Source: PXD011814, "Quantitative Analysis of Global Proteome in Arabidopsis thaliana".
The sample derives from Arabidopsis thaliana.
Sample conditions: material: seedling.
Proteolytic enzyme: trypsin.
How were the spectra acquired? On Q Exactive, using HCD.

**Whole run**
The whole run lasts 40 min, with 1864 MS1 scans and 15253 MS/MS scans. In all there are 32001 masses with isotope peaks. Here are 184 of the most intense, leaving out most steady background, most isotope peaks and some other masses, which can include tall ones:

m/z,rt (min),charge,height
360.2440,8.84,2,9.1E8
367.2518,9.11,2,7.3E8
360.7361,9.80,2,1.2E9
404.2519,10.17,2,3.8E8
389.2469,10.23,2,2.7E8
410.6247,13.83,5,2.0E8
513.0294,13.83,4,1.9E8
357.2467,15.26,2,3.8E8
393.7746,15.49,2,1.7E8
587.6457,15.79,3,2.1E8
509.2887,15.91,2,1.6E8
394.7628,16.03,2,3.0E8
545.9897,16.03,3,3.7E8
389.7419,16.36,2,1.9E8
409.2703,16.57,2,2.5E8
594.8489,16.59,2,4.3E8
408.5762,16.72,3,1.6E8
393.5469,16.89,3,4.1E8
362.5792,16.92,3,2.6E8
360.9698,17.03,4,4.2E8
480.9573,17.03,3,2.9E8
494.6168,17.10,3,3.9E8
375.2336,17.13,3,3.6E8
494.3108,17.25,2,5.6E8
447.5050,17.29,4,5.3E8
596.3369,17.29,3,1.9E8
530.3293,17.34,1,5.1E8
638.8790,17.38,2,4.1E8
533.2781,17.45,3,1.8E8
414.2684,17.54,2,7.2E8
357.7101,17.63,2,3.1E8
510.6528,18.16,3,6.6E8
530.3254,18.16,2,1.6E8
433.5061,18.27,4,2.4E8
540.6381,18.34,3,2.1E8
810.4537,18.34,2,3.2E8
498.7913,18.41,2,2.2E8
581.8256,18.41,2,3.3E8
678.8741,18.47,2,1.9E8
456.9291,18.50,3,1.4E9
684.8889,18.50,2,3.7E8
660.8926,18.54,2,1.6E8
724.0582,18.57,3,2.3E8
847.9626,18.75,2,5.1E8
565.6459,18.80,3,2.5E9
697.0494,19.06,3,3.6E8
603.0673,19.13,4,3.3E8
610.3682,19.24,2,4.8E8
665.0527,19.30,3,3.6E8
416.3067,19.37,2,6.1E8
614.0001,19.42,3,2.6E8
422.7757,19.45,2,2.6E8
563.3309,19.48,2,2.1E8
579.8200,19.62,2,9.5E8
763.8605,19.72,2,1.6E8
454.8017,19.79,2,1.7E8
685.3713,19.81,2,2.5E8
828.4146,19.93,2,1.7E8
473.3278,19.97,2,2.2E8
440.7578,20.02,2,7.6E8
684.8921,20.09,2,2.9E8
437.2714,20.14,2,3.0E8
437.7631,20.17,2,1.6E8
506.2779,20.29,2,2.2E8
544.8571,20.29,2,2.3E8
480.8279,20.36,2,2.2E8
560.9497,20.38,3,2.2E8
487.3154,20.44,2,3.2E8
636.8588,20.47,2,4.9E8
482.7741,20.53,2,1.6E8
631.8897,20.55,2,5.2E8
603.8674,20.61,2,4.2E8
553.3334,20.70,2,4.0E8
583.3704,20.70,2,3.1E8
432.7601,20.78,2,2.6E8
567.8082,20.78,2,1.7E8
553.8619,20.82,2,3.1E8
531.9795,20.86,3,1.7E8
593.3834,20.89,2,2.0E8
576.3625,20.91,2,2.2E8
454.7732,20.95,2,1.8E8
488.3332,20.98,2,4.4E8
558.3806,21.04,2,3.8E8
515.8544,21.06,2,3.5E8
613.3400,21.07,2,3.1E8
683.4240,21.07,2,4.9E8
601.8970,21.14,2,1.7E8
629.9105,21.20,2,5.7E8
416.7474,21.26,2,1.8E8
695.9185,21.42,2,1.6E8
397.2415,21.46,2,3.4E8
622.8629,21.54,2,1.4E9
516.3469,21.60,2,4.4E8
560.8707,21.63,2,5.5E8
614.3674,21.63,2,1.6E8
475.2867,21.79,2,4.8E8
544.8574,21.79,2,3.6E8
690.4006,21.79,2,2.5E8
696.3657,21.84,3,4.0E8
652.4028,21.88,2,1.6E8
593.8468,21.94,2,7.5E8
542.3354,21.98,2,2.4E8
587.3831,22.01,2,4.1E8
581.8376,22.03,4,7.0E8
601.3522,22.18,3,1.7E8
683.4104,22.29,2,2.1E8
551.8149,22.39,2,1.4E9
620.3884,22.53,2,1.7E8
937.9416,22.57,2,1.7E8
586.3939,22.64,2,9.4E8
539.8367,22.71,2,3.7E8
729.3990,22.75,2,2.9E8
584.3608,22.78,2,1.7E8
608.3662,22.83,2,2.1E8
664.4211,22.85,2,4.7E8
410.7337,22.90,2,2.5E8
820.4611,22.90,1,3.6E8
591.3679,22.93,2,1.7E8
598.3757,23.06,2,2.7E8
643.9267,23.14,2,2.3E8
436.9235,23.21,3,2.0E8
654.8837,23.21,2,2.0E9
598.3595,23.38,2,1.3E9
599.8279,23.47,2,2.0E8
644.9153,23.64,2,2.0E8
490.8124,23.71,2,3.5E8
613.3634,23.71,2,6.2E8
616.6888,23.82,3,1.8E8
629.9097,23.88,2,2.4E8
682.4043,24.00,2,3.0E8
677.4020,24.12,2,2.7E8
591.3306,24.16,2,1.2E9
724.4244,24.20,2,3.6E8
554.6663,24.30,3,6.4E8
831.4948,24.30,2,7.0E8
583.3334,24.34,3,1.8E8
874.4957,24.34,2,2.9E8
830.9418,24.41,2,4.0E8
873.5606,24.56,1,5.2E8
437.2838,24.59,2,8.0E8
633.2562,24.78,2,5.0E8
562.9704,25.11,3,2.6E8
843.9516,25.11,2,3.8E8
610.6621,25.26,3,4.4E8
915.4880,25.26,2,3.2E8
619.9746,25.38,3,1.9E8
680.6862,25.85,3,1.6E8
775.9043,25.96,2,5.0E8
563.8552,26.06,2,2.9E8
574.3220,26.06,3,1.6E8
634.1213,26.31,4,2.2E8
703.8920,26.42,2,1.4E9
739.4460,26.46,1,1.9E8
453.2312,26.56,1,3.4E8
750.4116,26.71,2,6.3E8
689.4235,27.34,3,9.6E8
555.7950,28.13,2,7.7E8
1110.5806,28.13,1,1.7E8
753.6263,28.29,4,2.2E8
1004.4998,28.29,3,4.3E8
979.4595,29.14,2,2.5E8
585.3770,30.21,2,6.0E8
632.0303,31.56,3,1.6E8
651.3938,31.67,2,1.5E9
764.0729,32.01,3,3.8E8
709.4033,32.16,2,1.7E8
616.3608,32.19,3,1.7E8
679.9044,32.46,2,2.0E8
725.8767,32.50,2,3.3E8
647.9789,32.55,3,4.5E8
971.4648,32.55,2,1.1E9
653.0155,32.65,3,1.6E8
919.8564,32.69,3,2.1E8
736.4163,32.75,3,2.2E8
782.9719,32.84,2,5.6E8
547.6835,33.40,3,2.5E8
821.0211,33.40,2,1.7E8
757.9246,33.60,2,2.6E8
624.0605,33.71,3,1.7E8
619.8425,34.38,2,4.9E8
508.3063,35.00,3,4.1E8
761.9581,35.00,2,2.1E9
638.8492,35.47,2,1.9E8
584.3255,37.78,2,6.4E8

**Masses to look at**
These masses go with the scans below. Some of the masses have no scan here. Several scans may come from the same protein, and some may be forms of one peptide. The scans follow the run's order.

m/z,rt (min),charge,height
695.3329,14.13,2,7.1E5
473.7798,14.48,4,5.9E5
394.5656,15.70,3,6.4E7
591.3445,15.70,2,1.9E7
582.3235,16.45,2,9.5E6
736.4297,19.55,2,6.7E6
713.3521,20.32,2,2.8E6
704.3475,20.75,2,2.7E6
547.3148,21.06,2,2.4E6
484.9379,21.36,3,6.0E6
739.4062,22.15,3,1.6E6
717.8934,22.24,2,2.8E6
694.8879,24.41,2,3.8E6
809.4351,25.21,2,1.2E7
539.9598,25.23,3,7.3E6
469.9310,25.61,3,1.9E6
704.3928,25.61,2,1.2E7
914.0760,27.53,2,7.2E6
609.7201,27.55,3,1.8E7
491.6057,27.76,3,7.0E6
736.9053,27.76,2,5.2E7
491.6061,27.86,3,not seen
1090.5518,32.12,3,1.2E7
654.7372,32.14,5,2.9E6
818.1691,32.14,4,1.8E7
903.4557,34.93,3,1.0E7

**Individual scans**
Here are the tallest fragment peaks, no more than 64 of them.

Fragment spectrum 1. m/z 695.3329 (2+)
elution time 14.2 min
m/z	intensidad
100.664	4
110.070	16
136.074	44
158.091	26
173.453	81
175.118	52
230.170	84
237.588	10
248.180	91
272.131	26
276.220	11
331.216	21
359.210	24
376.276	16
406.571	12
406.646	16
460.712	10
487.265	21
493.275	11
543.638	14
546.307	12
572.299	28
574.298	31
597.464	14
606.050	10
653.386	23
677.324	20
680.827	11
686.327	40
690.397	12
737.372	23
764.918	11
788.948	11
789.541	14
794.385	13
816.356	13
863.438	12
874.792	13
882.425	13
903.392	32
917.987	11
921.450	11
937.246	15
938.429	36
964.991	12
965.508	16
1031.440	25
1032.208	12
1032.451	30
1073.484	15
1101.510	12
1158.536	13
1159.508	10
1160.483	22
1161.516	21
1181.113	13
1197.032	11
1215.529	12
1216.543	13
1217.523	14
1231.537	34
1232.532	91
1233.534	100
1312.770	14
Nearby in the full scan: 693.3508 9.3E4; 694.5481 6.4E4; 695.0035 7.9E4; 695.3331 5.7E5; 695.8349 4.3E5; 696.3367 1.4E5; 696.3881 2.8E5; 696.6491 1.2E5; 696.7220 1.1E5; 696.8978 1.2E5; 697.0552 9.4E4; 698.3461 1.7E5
Peak annotations:
- 136.074: imm Y
- 158.091: y1-17
- 175.118: y1
- 230.170: intact tag
- 272.131: y3-17
- 331.216: a1
- 359.210: b1
- 487.265: b2
- 546.307: a3
- 574.298: b3
- 686.327: precursor-18(2+)
- 737.372: b4
- 794.385: b5
- 816.356: y8
- 903.392: y9
- 938.429: b7
- 1031.440: y10
- 1032.451: y10 M+1
- 1101.510: b8
- 1158.536: b9
- 1215.529: b10
Best candidate: (+229.16)-EQSYGSGYGGR - secure

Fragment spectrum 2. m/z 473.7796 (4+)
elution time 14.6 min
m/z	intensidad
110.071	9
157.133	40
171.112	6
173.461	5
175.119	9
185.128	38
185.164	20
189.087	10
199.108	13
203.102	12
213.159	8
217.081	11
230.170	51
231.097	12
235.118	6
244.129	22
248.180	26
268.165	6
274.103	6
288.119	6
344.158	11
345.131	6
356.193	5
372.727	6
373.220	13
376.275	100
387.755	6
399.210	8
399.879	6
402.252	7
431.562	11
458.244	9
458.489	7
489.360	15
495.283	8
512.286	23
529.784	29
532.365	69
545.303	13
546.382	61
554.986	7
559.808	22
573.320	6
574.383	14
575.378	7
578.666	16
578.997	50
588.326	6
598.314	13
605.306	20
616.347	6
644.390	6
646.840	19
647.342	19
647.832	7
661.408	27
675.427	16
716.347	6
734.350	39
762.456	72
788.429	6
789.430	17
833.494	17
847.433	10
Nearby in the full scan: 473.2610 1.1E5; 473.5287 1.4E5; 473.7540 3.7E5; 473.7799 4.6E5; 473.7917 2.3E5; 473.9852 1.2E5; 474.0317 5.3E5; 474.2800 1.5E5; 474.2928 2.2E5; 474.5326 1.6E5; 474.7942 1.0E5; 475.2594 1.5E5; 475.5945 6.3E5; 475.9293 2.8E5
Peak annotations:
- 230.170: intact tag
- 376.275: y1
- 387.755: y4(2+)
- 402.252: b3(2+)
- 495.283: b5(2+)
- 532.365: y2
- 545.303: y7(2+)
- 559.808: b6(2+)
- 616.347: b7(2+)
- 644.390: y3-17
- 661.408: y3
Best candidate: (+229.16)-TK(+229.16)DGEELERK(+229.16) - probable

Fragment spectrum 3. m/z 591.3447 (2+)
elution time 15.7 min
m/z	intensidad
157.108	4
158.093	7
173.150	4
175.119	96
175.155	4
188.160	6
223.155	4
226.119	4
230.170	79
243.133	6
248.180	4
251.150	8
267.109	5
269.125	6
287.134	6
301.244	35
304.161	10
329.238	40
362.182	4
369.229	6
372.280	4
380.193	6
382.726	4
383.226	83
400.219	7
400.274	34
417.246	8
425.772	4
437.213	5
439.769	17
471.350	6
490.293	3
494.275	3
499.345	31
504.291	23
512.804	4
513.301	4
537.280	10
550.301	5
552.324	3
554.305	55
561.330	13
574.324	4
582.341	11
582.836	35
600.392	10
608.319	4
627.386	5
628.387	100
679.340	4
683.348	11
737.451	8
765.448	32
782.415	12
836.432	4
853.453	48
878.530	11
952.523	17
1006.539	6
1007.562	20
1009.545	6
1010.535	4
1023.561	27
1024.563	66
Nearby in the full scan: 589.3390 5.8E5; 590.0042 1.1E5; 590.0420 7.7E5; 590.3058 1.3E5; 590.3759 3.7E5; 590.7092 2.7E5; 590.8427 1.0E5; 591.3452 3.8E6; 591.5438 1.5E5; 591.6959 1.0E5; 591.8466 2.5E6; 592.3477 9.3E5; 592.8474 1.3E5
Peak annotations:
- 157.108: y1-18
- 158.093: y1-17
- 175.119: y1
- 223.155: internal HL-28
- 230.170: intact tag
- 243.133: internal LE
- 251.150: internal HL
- 267.109: internal EH
- 287.134: y2-17
- 301.244: a1
- 304.161: y2
- 329.238: b1
- 362.182: internal EHL-18
- 372.280: a2
- 380.193: internal EHL
- 383.226: b5(2+)
- 400.219: y3-17
- 400.274: b2
- 417.246: y3
- 437.213: internal AVEH
- 439.769: b6(2+)
- 471.350: a3
- 499.345: b3
- 504.291: b7(2+)
- 537.280: y4-17
- 554.305: y4
- 582.341: precursor-18(2+)
- 582.836: precursor-17(2+)
- 600.392: a4
- 628.387: b4
- 683.348: y5
- 737.451: a5
- 765.448: b5
- 782.415: y6
- 836.432: y7-17
- 853.453: y7
- 878.530: b6
Best candidate: (+229.16)-VAVEHLER - secure

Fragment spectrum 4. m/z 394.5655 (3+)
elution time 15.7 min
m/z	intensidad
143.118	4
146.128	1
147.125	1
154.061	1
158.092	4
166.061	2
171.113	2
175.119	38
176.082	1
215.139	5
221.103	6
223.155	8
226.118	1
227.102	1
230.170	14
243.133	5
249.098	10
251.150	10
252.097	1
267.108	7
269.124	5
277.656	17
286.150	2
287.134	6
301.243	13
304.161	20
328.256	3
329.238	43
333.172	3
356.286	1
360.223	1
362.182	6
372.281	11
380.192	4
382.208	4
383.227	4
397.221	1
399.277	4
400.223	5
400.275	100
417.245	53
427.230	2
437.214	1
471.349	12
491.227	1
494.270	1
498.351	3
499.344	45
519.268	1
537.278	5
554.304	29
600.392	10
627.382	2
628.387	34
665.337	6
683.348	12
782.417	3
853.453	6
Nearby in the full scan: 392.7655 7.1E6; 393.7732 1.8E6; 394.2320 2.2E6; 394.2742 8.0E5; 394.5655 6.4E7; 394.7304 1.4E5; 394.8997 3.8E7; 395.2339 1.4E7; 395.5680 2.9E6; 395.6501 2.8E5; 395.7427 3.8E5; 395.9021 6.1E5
The same neutral mass as scan 3, at another charge and at about the same time. The peaks in common include that scan's b5(2+), y1, y2, y3, y4, y5, y6 and y7.
Peak annotations:
- 143.118: internal AV-28
- 158.092: y1-17
- 171.113: internal AV
- 175.119: y1
- 215.139: internal LE-28
- 223.155: internal HL-28
- 230.170: intact tag
- 243.133: internal LE
- 249.098: internal EH-18
- 251.150: internal HL
- 267.108: internal EH
- 277.656: y4(2+)
- 286.150: y2-18
- 287.134: y2-17
- 301.243: a1
- 304.161: y2
- 329.238: b1
- 333.172: y5-18(2+)
- 362.182: internal EHL-18
- 372.281: a2
- 380.192: internal EHL
- 383.227: b5(2+)
- 400.223: y3-17
- 400.275: b2
- 417.245: y3
- 427.230: y7(2+)
- 437.214: internal AVEH
- 471.349: a3
- 499.344: b3
- 537.278: y4-17
- 554.304: y4
- 600.392: a4
- 628.387: b4
- 665.337: y5-18
- 683.348: y5
- 782.417: y6
- 853.453: y7
Best candidate: (+229.16)-VAVEHLER - secure

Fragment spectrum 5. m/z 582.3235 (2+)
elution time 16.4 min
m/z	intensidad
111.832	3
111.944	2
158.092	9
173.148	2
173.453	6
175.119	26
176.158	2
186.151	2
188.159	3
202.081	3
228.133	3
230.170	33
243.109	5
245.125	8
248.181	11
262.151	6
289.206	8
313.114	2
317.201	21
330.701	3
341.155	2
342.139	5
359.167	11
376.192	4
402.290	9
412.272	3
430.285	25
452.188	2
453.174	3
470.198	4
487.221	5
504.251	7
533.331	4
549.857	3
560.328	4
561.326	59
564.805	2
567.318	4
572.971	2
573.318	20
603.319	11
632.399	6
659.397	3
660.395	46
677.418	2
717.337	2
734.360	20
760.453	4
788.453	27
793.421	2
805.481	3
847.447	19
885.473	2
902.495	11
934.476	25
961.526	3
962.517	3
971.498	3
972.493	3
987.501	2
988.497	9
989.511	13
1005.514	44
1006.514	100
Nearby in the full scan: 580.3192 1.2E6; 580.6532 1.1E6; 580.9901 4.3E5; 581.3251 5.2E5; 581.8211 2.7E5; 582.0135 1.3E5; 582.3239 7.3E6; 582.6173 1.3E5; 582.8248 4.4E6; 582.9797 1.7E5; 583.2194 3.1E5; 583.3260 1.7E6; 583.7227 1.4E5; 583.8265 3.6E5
Peak annotations:
- 158.092: y1-17
- 175.119: y1
- 202.081: internal NS
- 228.133: internal VQ
- 230.170: intact tag
- 243.109: internal QN
- 245.125: y2-17
- 262.151: y2
- 289.206: a1
- 317.201: b1
- 359.167: y3-17
- 376.192: y3
- 402.290: a2
- 412.272: b2-18
- 430.285: b2
- 487.221: y4-17
- 504.251: y4
- 533.331: a3
- 561.326: b3
- 573.318: precursor-18(2+)
- 603.319: y5
- 632.399: a4
- 660.395: b4
- 717.337: y6-17
- 734.360: y6
- 760.453: a5
- 788.453: b5
- 847.447: y7
- 885.473: b6-17
- 902.495: b6
- 972.493: b7-17
Best candidate: (+229.16)-SIMVQNSR - secure

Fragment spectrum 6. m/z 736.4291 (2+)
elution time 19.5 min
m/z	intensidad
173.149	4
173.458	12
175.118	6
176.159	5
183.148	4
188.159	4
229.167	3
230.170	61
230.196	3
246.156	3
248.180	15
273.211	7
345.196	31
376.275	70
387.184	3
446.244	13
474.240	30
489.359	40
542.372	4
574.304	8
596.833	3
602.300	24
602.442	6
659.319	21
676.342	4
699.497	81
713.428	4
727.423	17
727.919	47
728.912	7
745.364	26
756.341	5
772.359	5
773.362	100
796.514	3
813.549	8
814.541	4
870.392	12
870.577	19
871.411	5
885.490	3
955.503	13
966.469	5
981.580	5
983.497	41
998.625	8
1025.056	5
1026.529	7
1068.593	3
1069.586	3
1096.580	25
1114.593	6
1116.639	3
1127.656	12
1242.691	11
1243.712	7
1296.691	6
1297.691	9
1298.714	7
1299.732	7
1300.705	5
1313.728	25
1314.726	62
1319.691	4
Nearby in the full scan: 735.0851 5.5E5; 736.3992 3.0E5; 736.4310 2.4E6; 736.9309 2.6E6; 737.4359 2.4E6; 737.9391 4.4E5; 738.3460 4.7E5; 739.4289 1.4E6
Peak annotations:
- 230.170: intact tag
- 345.196: b1
- 376.275: y1
- 446.244: a2
- 474.240: b2
- 489.359: y2
- 574.304: a3
- 602.300: b3
- 602.442: y3
- 659.319: b4
- 699.497: y4
- 727.423: precursor-18(2+)
- 727.919: precursor-17(2+)
- 745.364: a5
- 756.341: b5-17
- 773.362: b5
- 796.514: y5-17
- 955.503: a7
- 966.469: b7-17
- 981.580: y7-17
- 983.497: b7
- 998.625: y7
- 1068.593: a8
- 1096.580: b8
- 1127.656: y8
Best candidate: (+229.16)-DEQGNPIIK(+229.16) - secure

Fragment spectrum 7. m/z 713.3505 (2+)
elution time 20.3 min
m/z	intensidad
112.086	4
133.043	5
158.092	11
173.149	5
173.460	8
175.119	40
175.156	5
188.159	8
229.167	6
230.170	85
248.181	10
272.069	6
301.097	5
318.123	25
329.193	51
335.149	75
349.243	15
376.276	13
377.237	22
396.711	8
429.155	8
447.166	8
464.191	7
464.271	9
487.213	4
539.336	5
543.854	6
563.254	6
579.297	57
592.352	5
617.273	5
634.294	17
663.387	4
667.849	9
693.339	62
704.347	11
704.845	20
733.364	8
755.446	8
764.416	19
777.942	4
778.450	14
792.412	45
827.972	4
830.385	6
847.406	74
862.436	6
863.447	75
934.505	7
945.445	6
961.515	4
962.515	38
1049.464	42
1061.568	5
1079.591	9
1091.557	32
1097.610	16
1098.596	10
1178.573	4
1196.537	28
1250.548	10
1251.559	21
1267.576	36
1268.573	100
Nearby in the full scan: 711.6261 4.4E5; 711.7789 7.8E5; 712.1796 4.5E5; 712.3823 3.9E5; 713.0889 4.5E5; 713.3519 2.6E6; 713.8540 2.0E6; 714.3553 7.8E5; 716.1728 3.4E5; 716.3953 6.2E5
Peak annotations:
- 112.086: imm R-17
- 133.043: imm C(cam)
- 158.092: y1-17
- 175.119: y1
- 230.170: intact tag
- 318.123: y2-17
- 335.149: y2
- 349.243: a1
- 377.237: b1
- 447.166: y3-17
- 464.191: y3
- 464.271: b2
- 563.254: y4
- 579.297: b3
- 617.273: y5-17
- 634.294: y5
- 693.339: b4
- 704.347: precursor-18(2+)
- 704.845: precursor-17(2+)
- 733.364: y6
- 764.416: a5
- 792.412: b5
- 830.385: y7-17
- 847.406: y7
- 863.447: b6
- 962.515: b7
- 1049.464: y9
- 1091.557: b8
Best candidate: (+229.16)-FSDNVAVEC(+57.02)R - secure

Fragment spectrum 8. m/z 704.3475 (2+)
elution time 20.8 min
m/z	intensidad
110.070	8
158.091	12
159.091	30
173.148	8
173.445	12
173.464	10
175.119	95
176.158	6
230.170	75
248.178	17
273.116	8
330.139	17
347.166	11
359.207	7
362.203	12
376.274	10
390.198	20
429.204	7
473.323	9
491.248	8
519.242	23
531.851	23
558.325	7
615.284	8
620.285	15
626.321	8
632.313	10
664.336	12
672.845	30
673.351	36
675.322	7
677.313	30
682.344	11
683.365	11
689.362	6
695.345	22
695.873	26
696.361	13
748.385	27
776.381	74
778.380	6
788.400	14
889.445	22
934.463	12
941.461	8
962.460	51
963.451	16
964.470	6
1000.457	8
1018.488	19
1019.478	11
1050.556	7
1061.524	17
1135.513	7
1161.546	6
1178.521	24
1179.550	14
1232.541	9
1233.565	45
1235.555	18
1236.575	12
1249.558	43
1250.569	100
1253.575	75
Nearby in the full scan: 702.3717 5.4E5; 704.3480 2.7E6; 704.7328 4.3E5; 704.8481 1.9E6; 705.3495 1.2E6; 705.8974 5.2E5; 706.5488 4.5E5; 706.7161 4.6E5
Peak annotations:
- 158.091: y1-17
- 159.091: imm W
- 175.119: y1
- 230.170: intact tag
- 273.116: y2-17
- 330.139: y3-17
- 347.166: y3
- 362.203: a1
- 390.198: b1
- 429.204: y4-17
- 491.248: a2
- 519.242: b2
- 615.284: y5-17
- 620.285: b3
- 632.313: y5
- 677.313: b4
- 695.345: precursor-18(2+)
- 748.385: a5
- 776.381: b5
- 788.400: y7
- 889.445: y8
- 934.463: a6
- 962.460: b6
- 1018.488: y9
- 1061.524: b7
- 1233.565: b9
Best candidate: (+229.16)-C(+57.02)ETGVWVGDR - secure

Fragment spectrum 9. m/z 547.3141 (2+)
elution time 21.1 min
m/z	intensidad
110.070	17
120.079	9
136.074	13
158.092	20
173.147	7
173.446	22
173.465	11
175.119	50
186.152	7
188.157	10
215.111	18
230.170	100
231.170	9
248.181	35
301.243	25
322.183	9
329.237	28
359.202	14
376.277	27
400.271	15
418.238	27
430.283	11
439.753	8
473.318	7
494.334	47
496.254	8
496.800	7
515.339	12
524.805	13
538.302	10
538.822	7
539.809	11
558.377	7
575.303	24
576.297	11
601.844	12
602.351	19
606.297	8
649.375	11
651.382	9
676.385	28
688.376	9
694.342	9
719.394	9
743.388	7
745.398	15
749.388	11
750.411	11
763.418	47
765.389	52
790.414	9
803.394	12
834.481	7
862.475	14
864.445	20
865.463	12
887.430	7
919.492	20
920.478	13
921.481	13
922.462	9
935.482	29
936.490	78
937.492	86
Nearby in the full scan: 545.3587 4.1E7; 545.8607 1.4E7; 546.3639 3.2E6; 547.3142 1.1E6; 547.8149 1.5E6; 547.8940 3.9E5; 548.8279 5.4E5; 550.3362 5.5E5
Peak annotations:
- 120.079: imm F
- 158.092: y1-17
- 175.119: y1
- 215.111: y2-17
- 230.170: intact tag
- 301.243: a1
- 329.237: b1
- 400.271: b2
- 418.238: y4
- 538.302: precursor-18(2+)
- 676.385: b4
- 694.342: y6
- 745.398: b5-18
- 763.418: b5
- 765.389: y7
- 862.475: b6
- 919.492: b7
Best candidate: (+229.16)-VAFESVGR - secure

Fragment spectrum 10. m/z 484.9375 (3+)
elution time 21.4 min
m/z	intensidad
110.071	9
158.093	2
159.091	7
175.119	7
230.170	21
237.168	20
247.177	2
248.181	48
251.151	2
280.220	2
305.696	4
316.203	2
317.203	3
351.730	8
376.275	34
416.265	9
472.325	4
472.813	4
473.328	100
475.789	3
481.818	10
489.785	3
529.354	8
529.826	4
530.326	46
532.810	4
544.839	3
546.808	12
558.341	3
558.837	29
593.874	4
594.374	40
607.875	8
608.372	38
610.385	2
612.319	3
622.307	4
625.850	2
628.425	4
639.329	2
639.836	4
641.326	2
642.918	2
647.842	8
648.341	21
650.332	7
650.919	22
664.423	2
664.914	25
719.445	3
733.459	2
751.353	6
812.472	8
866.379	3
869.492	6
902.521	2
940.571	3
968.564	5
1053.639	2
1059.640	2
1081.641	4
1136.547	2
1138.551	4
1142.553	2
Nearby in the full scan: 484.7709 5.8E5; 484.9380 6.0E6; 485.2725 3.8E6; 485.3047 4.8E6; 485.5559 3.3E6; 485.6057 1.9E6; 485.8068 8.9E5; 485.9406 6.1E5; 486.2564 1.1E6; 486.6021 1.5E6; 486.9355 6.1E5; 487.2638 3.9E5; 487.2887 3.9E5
Peak annotations:
- 158.093: y1-17
- 159.091: imm W
- 175.119: y1
- 230.170: intact tag
- 351.730: b2(2+)
- 489.785: b4(2+)
- 546.808: b5(2+)
- 622.307: y4
- 751.353: y5
- 866.379: y6
Best candidate: (+229.16)-K(+229.16)DEFNWR - probable

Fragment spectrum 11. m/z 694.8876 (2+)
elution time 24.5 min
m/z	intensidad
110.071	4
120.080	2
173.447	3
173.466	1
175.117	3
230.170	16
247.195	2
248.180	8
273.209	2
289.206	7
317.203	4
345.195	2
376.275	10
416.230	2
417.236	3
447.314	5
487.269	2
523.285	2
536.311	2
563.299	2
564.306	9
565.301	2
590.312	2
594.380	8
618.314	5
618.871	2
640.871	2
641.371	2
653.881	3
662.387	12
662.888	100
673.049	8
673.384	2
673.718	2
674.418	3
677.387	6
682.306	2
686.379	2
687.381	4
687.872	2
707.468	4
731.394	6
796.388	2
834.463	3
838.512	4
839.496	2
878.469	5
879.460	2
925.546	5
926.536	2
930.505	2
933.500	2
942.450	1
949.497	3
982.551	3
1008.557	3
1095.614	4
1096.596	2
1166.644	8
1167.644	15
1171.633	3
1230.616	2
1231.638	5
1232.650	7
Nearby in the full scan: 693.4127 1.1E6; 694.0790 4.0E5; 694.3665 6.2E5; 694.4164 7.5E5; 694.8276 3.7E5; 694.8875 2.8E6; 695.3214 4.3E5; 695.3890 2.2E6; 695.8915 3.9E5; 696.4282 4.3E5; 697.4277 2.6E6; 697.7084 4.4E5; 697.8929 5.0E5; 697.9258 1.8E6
Peak annotations:
- 120.080: imm F
- 230.170: intact tag
- 289.206: a1
- 317.203: b1
- 376.275: y1
- 447.314: y2
- 487.269: b3-64
- 523.285: a3
- 594.380: y3
- 618.314: b4-64
- 662.888: precursor-64(2+)
- 682.306: b4
- 686.379: precursor-17(2+)
- 707.468: y4
- 731.394: b5-64
- 838.512: y5
- 878.469: b6-64
- 925.546: y6
- 942.450: b6
- 949.497: b7-64
Best candidate: (+229.16)-SM(+15.99)SMIFAK(+229.16) - secure

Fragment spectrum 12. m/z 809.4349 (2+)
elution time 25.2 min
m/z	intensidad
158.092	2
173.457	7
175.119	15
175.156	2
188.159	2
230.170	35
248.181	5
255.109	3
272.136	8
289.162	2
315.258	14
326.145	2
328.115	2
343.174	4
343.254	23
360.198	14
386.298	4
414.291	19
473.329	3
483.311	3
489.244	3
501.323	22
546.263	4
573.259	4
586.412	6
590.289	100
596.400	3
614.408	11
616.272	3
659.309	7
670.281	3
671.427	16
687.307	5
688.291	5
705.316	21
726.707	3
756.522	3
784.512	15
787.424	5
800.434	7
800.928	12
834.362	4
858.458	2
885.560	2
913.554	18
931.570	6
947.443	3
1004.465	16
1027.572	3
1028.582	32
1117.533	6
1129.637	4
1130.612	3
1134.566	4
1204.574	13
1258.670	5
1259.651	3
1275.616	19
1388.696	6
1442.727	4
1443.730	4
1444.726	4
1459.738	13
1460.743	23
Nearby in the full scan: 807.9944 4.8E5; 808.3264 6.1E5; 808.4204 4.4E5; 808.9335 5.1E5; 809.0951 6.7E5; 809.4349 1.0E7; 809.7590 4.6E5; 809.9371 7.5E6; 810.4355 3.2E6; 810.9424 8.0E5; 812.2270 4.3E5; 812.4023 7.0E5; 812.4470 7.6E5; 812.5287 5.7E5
Peak annotations:
- 158.092: y1-17
- 175.119: y1
- 230.170: intact tag
- 272.136: y2-17
- 289.162: y2
- 315.258: a1
- 343.174: y3-17
- 343.254: b1
- 360.198: y3
- 386.298: a2
- 414.291: b2
- 473.329: a3
- 483.311: b3-18
- 489.244: y4
- 501.323: b3
- 573.259: y5-17
- 586.412: a4
- 590.289: y5
- 596.400: b4-18
- 614.408: b4
- 671.427: b5
- 687.307: y6-18
- 688.291: y6-17
- 705.316: y6
- 756.522: a6
- 784.512: b6
- 800.434: precursor-18(2+)
- 800.928: precursor-17(2+)
- 834.362: y7
- 885.560: a7
- 913.554: b7
- 947.443: y8
- 1004.465: y9
- 1028.582: b8
- 1129.637: b9
- 1204.574: y11
- 1258.670: b10
- 1275.616: y12
Best candidate: (+229.16)-LASIGLEN(+0.98)TEANR - secure

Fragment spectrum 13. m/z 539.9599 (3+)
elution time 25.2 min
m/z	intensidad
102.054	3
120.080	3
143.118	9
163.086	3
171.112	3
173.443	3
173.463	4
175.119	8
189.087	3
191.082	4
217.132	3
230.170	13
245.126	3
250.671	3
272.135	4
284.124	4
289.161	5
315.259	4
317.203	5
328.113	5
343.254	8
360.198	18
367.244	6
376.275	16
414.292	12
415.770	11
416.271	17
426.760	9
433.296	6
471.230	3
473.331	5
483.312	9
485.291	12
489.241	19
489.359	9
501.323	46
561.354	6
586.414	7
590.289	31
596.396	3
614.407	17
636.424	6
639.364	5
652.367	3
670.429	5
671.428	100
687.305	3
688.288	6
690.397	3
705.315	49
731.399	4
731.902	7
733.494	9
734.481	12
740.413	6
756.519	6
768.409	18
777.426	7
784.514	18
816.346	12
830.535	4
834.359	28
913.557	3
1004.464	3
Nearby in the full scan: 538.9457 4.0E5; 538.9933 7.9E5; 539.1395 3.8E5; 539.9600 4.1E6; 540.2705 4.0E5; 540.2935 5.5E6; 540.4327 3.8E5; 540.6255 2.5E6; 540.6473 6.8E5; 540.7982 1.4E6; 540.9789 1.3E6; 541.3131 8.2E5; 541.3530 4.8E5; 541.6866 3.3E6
The same neutral mass as scan 12, in a different charge state and at about the same time. Shared peaks include that scan's y1, y2, y3, y4, y5, y6, y7 and y9.
Peak annotations:
- 102.054: imm E
- 143.118: internal IG-28
- 171.112: internal IG
- 175.119: y1
- 230.170: intact tag
- 245.126: y4(2+)
- 272.135: y2-17
- 289.161: y2
- 315.259: a1
- 343.254: b1
- 360.198: y3
- 414.292: b2
- 471.230: y4-18
- 473.331: a3
- 483.312: b3-18
- 489.241: y4
- 501.323: b3
- 586.414: a4
- 590.289: y5
- 596.396: b4-18
- 614.407: b4
- 671.428: b5
- 687.305: y6-18
- 688.288: y6-17
- 705.315: y6
- 756.519: a6
- 784.514: b6
- 816.346: y7-18
- 834.359: y7
- 913.557: b7
- 1004.464: y9
Best candidate: (+229.16)-LASIGLEN(+0.98)TEANR - secure

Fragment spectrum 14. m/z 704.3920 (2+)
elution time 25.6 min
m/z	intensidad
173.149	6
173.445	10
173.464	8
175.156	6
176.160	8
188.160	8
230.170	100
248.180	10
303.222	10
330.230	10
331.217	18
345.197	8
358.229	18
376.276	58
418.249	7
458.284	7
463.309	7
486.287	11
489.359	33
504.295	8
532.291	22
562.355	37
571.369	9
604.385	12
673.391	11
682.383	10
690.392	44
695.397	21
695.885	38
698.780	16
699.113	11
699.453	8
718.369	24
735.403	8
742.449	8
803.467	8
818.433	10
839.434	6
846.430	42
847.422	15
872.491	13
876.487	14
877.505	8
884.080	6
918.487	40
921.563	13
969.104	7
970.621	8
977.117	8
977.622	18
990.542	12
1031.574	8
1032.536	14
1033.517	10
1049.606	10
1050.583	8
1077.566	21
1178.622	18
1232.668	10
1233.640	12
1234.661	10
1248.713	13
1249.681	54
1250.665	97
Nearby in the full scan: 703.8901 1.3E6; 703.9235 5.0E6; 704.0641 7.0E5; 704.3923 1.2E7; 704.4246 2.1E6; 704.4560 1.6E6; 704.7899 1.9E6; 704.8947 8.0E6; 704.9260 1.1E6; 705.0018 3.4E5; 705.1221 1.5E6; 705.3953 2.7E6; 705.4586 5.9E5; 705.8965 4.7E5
Peak annotations:
- 230.170: intact tag
- 303.222: a1
- 331.217: b1
- 376.276: y1
- 418.249: b2
- 504.295: a3
- 532.291: b3
- 562.355: y2
- 673.391: y3-17
- 695.885: precursor-17(2+)
- 718.369: b4
- 818.433: a5
- 846.430: b5
- 876.487: y4
- 990.542: y5
- 1077.566: y6
Best candidate: (+229.16)-TSNWQWK(+229.16) - probable

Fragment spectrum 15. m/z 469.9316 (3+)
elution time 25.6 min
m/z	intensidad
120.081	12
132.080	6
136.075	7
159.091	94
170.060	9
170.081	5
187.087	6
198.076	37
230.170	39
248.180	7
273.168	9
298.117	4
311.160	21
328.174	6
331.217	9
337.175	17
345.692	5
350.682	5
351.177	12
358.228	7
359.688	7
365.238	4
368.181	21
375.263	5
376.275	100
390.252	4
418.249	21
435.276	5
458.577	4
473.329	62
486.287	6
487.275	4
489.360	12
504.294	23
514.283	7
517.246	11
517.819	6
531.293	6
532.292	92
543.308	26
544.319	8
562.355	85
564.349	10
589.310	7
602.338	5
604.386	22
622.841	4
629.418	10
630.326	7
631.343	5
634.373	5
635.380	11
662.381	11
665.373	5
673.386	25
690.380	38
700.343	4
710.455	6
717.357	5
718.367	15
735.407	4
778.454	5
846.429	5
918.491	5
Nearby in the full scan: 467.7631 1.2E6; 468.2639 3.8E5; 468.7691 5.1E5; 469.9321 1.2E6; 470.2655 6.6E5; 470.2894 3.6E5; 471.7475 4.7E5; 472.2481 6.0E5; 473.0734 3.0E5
Same neutral mass as scan 14, at another charge and at about the same time. The peaks in common include scan 14's b1, b2, b3, b4, b5, y1 and y2.
Peak annotations:
- 159.091: imm W
- 230.170: intact tag
- 273.168: y2-17(2+)
- 331.217: b1
- 376.275: y1
- 390.252: a2
- 418.249: b2
- 504.294: a3
- 514.283: b3-18
- 532.292: b3
- 562.355: y2
- 673.386: y3-17
- 690.380: a4
- 718.367: b4
- 846.429: b5
Best candidate: (+229.16)-TSNWQWK(+229.16) - probable

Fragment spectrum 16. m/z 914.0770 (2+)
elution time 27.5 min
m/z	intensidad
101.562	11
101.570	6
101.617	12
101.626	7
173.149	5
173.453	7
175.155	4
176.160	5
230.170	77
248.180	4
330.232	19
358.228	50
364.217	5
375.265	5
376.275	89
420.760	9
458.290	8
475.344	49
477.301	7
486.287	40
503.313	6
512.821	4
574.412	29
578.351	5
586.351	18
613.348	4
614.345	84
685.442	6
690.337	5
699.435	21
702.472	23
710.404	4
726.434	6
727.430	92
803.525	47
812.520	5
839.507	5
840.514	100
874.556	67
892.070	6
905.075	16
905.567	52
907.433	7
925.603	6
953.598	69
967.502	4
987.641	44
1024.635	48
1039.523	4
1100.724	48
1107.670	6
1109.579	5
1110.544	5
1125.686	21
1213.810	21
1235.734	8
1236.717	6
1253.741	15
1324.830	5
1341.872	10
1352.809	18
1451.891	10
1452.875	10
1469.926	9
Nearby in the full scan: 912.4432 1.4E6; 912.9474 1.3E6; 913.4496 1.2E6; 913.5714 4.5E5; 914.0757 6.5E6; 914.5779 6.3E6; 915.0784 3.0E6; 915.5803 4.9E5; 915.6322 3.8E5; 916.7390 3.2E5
Peak annotations:
- 230.170: intact tag
- 330.232: a1
- 358.228: b1
- 376.275: y1
- 458.290: a2
- 475.344: y2
- 486.287: b2
- 574.412: y3
- 586.351: a3
- 614.345: b3
- 685.442: y4-17
- 699.435: a4
- 702.472: y4
- 710.404: b4-17
- 727.430: b4
- 803.525: y5
- 812.520: a5
- 840.514: b5
- 874.556: y6
- 905.075: precursor-18(2+)
- 905.567: precursor-17(2+)
- 925.603: a6
- 953.598: b6
- 987.641: y7
- 1024.635: b7
- 1100.724: y8
- 1107.670: b8-18
- 1125.686: b8
- 1213.810: y9
- 1235.734: b9-18
- 1236.717: b9-17
- 1253.741: b9
- 1324.830: y10-17
- 1341.872: y10
- 1352.809: b10
- 1451.891: b11
- 1469.926: y11
Best candidate: (+229.16)-QQQILLATQVVK(+229.16) - secure

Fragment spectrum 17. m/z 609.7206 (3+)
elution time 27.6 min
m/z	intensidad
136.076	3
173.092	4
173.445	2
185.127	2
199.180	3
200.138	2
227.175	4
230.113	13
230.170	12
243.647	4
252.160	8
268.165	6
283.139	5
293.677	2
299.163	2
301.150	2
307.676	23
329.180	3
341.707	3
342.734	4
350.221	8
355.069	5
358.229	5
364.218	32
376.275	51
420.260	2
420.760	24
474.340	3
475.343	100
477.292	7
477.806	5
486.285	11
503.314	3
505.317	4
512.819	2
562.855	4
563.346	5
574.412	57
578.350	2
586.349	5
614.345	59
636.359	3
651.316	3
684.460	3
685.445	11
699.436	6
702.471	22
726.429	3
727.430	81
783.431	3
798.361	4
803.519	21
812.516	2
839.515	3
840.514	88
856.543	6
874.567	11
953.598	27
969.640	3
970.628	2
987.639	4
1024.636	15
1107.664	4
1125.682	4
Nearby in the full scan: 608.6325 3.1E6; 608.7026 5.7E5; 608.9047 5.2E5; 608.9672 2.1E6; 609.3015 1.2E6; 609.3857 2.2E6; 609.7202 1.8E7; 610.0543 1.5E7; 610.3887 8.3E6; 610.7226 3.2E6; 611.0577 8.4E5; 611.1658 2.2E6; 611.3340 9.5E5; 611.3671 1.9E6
Same neutral mass as scan 16, at another charge and at about the same time. Shared peaks include scan 16's b7, b8, y1, y2, y3, y4, y5 and y7.
Peak annotations:
- 173.092: internal AT
- 185.127: internal LA
- 199.180: internal IL-28
- 227.175: internal IL
- 230.113: internal TQ
- 230.170: intact tag
- 283.139: internal ATQ-18
- 301.150: internal ATQ
- 329.180: internal TQV
- 358.229: b1
- 376.275: y1
- 475.343: y2
- 486.285: b2
- 574.412: y3
- 586.349: a3
- 614.345: b3
- 684.460: y4-18
- 685.445: y4-17
- 699.436: a4
- 702.471: y4
- 727.430: b4
- 803.519: y5
- 812.516: a5
- 840.514: b5
- 856.543: y6-18
- 953.598: b6
- 987.639: y7
- 1024.636: b7
- 1107.664: b8-18
- 1125.682: b8
Best candidate: (+229.16)-QQQILLATQVVK(+229.16) - secure

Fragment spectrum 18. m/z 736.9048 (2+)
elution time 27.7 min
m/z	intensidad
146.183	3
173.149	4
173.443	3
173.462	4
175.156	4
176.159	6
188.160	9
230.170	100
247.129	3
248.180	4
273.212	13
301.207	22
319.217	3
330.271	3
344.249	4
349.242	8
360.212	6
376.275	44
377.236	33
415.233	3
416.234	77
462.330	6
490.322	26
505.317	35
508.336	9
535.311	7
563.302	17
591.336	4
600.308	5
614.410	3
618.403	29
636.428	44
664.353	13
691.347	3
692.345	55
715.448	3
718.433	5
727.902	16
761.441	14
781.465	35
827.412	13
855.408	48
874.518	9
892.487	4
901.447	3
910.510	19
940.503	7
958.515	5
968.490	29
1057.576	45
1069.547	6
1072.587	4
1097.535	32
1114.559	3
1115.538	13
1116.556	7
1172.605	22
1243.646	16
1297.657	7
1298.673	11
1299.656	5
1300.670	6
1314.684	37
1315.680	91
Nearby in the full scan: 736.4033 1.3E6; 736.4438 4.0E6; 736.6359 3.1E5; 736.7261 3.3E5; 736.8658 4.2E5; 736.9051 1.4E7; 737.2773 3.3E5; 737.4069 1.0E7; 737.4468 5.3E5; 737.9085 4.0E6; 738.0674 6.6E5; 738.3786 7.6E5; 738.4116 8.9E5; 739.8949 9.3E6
Peak annotations:
- 230.170: intact tag
- 273.212: a1
- 301.207: b1
- 376.275: y1
- 416.234: b2
- 505.317: y2
- 535.311: a3
- 563.302: b3
- 618.403: y3
- 664.353: a4
- 692.345: b4
- 727.902: precursor-18(2+)
- 781.465: y4
- 827.412: a5
- 855.408: b5
- 910.510: y5
- 940.503: a6
- 968.490: b6
- 1057.576: y6
- 1069.547: a7
- 1097.535: b7
- 1172.605: y7
Best candidate: (+229.16)-ADFEYLEK(+229.16) - secure

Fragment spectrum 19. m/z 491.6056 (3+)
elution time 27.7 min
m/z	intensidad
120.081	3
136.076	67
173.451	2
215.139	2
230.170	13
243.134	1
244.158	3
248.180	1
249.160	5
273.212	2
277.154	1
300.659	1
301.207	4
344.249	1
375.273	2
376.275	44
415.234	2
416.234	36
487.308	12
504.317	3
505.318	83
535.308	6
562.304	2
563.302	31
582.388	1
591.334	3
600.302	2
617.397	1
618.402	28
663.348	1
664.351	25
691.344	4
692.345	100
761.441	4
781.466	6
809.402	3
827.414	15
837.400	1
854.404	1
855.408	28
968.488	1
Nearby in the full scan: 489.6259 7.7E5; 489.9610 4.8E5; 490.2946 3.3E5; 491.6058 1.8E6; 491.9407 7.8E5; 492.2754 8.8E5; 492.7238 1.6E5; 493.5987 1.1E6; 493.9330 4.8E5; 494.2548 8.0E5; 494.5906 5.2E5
The same neutral mass as scan 18, at another charge and at about the same time. Recurring here: that scan's b3, b4, b5, b6, y1, y2, y3 and y4.
Peak annotations:
- 120.081: imm F
- 136.076: imm Y
- 215.139: internal LE-28
- 230.170: intact tag
- 243.134: internal LE
- 244.158: y2-18(2+)
- 249.160: internal YL-28
- 273.212: a1
- 277.154: internal YL
- 301.207: b1
- 376.275: y1
- 416.234: b2
- 487.308: y2-18
- 505.318: y2
- 535.308: a3
- 563.302: b3
- 618.402: y3
- 664.351: a4
- 692.345: b4
- 781.466: y4
- 827.414: a5
- 837.400: b5-18
- 855.408: b5
- 968.488: b6
Best candidate: (+229.16)-ADFEYLEK(+229.16) - secure

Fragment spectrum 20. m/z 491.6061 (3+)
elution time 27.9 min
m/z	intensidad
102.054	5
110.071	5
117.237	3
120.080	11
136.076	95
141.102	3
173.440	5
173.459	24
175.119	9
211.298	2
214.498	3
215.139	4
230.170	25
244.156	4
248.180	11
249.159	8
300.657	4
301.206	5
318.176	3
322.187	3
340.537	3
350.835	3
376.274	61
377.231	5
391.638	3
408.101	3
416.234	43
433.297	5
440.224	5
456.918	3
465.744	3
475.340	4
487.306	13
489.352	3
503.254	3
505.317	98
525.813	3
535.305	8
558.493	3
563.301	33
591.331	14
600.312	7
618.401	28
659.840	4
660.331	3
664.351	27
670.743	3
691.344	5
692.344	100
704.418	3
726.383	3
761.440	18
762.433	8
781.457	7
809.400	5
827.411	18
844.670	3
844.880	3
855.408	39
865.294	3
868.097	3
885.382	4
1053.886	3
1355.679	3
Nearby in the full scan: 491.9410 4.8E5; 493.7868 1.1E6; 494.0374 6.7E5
The same neutral mass as scan 18, in a different charge state and at about the same time. Shared peaks include scan 18's b2, b3, b4, b5, y1, y2, y3 and y4.
Peak annotations:
- 102.054: imm E
- 120.080: imm F
- 136.076: imm Y
- 230.170: intact tag
- 244.156: y2-18(2+)
- 301.206: b1
- 376.274: y1
- 416.234: b2
- 487.306: y2-18
- 505.317: y2
- 535.305: a3
- 563.301: b3
- 618.401: y3
- 664.351: a4
- 692.344: b4
- 781.457: y4
- 827.411: a5
- 855.408: b5
Best candidate: (+229.16)-ADFEYLEK(+229.16) - secure

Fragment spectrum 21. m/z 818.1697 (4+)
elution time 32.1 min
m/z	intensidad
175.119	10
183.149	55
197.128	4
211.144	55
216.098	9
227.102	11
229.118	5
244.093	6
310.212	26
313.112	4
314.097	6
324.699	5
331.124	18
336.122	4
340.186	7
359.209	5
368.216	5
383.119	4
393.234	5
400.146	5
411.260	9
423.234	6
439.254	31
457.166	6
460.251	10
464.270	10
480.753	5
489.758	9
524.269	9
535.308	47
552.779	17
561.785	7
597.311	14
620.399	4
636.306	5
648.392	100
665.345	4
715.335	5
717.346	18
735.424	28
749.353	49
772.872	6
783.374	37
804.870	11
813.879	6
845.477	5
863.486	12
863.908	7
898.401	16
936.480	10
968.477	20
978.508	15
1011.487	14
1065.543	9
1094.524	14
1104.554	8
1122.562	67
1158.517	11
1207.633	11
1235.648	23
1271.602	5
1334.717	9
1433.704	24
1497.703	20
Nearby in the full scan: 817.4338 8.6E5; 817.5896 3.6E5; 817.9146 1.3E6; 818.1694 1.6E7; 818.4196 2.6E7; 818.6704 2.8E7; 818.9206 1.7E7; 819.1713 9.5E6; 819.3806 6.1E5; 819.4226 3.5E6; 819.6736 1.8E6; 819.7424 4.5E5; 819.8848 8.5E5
Peak annotations:
- 175.119: y1
- 183.149: internal PI-28
- 197.128: internal VP
- 211.144: internal PI
- 216.098: internal SQ
- 227.102: internal EP
- 229.118: internal VE
- 244.093: internal QD
- 310.212: internal LVP
- 313.112: internal SQD-18
- 331.124: internal SQD
- 340.186: internal PEI
- 393.234: b1
- 439.254: internal PIVE
- 460.251: y4
- 464.270: b2
- 535.308: b3
- 597.311: y5
- 620.399: a4
- 636.306: y11(2+)
- 648.392: b4
- 715.335: internal PEIM(+15.99)LD
- 735.424: b5
- 749.353: y13(2+)
- 783.374: y7
- 804.870: y14-18(2+)
- 813.879: y14(2+)
- 845.477: b6-18
- 863.486: b6
- 898.401: y8
- 936.480: y17-64(2+)
- 968.477: y17(2+)
- 978.508: b7
- 1011.487: y9
- 1065.543: b8
- 1094.524: y10-64
- 1104.554: b9-18
- 1122.562: b9
- 1158.517: y10
- 1235.648: b10
- 1271.602: y11
- 1334.717: b11
- 1433.704: y13-64
- 1497.703: y13
Best candidate: (+229.16)-YAAISQDSGLVPIVEPEIM(+15.99)LDGEHGIDR - secure

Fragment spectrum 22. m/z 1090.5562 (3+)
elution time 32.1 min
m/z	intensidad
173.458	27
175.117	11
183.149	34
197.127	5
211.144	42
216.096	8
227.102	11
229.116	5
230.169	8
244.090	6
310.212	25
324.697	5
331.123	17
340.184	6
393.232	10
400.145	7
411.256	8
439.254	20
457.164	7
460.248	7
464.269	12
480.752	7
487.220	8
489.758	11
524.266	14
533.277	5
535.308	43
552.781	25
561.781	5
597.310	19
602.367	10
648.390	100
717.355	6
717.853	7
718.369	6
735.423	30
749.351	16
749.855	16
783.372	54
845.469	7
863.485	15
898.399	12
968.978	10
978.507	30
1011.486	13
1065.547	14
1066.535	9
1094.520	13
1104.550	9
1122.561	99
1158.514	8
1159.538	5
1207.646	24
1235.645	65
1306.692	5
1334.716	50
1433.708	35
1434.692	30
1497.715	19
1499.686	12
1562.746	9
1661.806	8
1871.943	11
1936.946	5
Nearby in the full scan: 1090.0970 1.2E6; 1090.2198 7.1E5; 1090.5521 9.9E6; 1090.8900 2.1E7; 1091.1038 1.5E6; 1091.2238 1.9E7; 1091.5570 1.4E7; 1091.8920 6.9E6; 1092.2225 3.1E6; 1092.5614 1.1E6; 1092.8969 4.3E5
The same neutral mass as scan 21, in a different charge state and at about the same time. The peaks in common include scan 21's y4, y5, y7, y8, y9, y10, y13 and y13(2+).
Peak annotations:
- 175.117: y1
- 183.149: internal PI-28
- 197.127: internal VP
- 211.144: internal PI
- 216.096: internal SQ
- 227.102: internal EP
- 229.116: internal VE
- 230.169: intact tag
- 310.212: internal LVP
- 331.123: internal SQD
- 340.184: internal PEI
- 393.232: b1
- 439.254: internal PIVE
- 460.248: y4
- 464.269: b2
- 487.220: internal PEIM(+15.99)
- 535.308: b3
- 597.310: y5
- 648.390: b4
- 717.355: y13-64(2+)
- 717.853: y13-64(2+) M+1
- 735.423: b5
- 749.351: y13(2+)
- 749.855: y13(2+) M+1
- 783.372: y7
- 845.469: b6-18
- 863.485: b6
- 898.399: y8
- 978.507: b7
- 1011.486: y9
- 1065.547: b8
- 1094.520: y10-64
- 1104.550: b9-18
- 1122.561: b9
- 1158.514: y10
- 1207.646: a10
- 1235.645: b10
- 1334.716: b11
- 1433.708: y13-64
- 1497.715: y13
- 1562.746: y14-64
- 1661.806: y15-64
- 1871.943: y17-64
Best candidate: (+229.16)-YAAISQDSGLVPIVEPEIM(+15.99)LDGEHGIDR - secure

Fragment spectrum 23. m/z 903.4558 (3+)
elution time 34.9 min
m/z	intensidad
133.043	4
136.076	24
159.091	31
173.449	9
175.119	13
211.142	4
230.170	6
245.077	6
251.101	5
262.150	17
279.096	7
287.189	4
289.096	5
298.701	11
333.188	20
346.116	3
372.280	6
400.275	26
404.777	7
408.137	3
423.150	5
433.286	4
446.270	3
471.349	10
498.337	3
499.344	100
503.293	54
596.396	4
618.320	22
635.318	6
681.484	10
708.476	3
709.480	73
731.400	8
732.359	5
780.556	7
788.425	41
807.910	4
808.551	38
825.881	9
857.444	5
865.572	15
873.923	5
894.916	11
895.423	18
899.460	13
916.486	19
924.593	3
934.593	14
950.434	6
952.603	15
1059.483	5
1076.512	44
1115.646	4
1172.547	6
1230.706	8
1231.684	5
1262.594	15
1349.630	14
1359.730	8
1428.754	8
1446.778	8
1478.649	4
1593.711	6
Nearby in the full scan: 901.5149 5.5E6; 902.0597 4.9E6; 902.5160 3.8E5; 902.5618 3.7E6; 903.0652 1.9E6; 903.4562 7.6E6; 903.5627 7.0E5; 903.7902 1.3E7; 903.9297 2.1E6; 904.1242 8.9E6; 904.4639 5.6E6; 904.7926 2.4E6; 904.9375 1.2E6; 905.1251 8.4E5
Peak annotations:
- 133.043: imm C(cam)
- 136.076: imm Y
- 159.091: imm W
- 175.119: y1
- 211.142: internal PL
- 230.170: intact tag
- 245.077: internal DE
- 251.101: internal SY
- 262.150: y2
- 279.096: internal YD
- 287.189: b1
- 289.096: internal C(+57.02)Q
- 333.188: y3
- 346.116: internal C(+57.02)QG
- 372.280: a2
- 400.275: b2
- 408.137: internal YDE
- 423.150: internal GSYD
- 446.270: y4
- 471.349: a3
- 499.344: b3
- 503.293: y5
- 596.396: b4
- 618.320: y6
- 681.484: a5
- 709.480: b5
- 731.400: y7
- 780.556: a6
- 788.425: y8
- 808.551: b6
- 865.572: b7
- 899.460: y9-17
- 916.486: y9
- 934.593: b8-18
- 952.603: b8
- 1059.483: y10-17
- 1076.512: y10
- 1115.646: b9
- 1230.706: b10
- 1262.594: y11
- 1349.630: y12
- 1359.730: b11
- 1428.754: b12-18
- 1446.778: b12
- 1478.649: y13
- 1593.711: y14
Best candidate: (+229.16)-GLVPLVGSYDESWC(+57.02)QGLDGLASR - secure

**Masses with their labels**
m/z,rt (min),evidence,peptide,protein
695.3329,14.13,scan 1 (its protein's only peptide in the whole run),(+229.16)-EQSYGSGYGGR,At5g39570 (rests on one peptide)
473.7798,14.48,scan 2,(+229.16)-TK(+229.16)DGEELERK(+229.16),OEP80
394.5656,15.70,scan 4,(+229.16)-VAVEHLER,CCT5
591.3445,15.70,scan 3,(+229.16)-VAVEHLER,CCT5
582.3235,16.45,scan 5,(+229.16)-SIMVQNSR,OEP80
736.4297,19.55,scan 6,(+229.16)-DEQGNPIIK(+229.16),OEP80
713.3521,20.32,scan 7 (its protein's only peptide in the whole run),(+229.16)-FSDNVAVEC(+57.02)R,ABCI10 (rests on one peptide)
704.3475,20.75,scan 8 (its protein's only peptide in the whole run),(+229.16)-C(+57.02)ETGVWVGDR,LIP2 (rests on one peptide)
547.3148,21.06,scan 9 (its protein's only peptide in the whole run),(+229.16)-VAFESVGR,TPLATE (rests on one peptide)
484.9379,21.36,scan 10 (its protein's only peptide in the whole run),(+229.16)-K(+229.16)DEFNWR,TON1A (rests on one peptide)
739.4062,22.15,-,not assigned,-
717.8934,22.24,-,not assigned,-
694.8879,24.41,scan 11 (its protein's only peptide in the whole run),(+229.16)-SM(+15.99)SMIFAK(+229.16),OTC (rests on one peptide)
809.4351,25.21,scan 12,(+229.16)-LASIGLEN(+0.98)TEANR,FBA1
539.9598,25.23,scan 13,(+229.16)-LASIGLEN(+0.98)TEANR,FBA1
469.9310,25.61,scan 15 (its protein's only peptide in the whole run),(+229.16)-TSNWQWK(+229.16),hypothetical protein (A0A7G2E7B3) (rests on one peptide)
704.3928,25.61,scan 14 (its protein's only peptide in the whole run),(+229.16)-TSNWQWK(+229.16),hypothetical protein (A0A7G2E7B3) (rests on one peptide)
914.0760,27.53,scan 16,(+229.16)-QQQILLATQVVK(+229.16),CCT5
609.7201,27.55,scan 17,(+229.16)-QQQILLATQVVK(+229.16),CCT5
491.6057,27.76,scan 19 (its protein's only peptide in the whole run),(+229.16)-ADFEYLEK(+229.16),XYLA (rests on one peptide)
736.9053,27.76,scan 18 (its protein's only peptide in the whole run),(+229.16)-ADFEYLEK(+229.16),XYLA (rests on one peptide)
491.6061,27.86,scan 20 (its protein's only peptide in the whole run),(+229.16)-ADFEYLEK(+229.16),XYLA (rests on one peptide)
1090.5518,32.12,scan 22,(+229.16)-YAAISQDSGLVPIVEPEIM(+15.99)LDGEHGIDR,FBA1
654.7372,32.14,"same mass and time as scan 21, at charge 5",(+229.16)-YAAISQDSGLVPIVEPEIM(+15.99)LDGEHGIDR,FBA1
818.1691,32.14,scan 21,(+229.16)-YAAISQDSGLVPIVEPEIM(+15.99)LDGEHGIDR,FBA1
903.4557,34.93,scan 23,(+229.16)-GLVPLVGSYDESWC(+57.02)QGLDGLASR,FBA1

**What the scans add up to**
- Scans 2, 5 and 6: 3 peptides of Outer envelope protein 80, chloroplastic (OEP80, Q9C5J8). These scans cover residues 171-180, 469-476 and 526-534 of its 732 residues.
- Scans 3, 4, 16 and 17: 2 peptides of T-complex protein 1 subunit epsilon (CCT5, O04450). These scans cover residues 139-146 and 510-521 of its 535 residues.
- Scans 12, 13, 21, 22 and 23: 3 peptides of Fructose-bisphosphate aldolase 1, chloroplastic (FBA1, Q9SJU4). These scans cover residues 84-96, 151-173 and 212-239 of its 399 residues.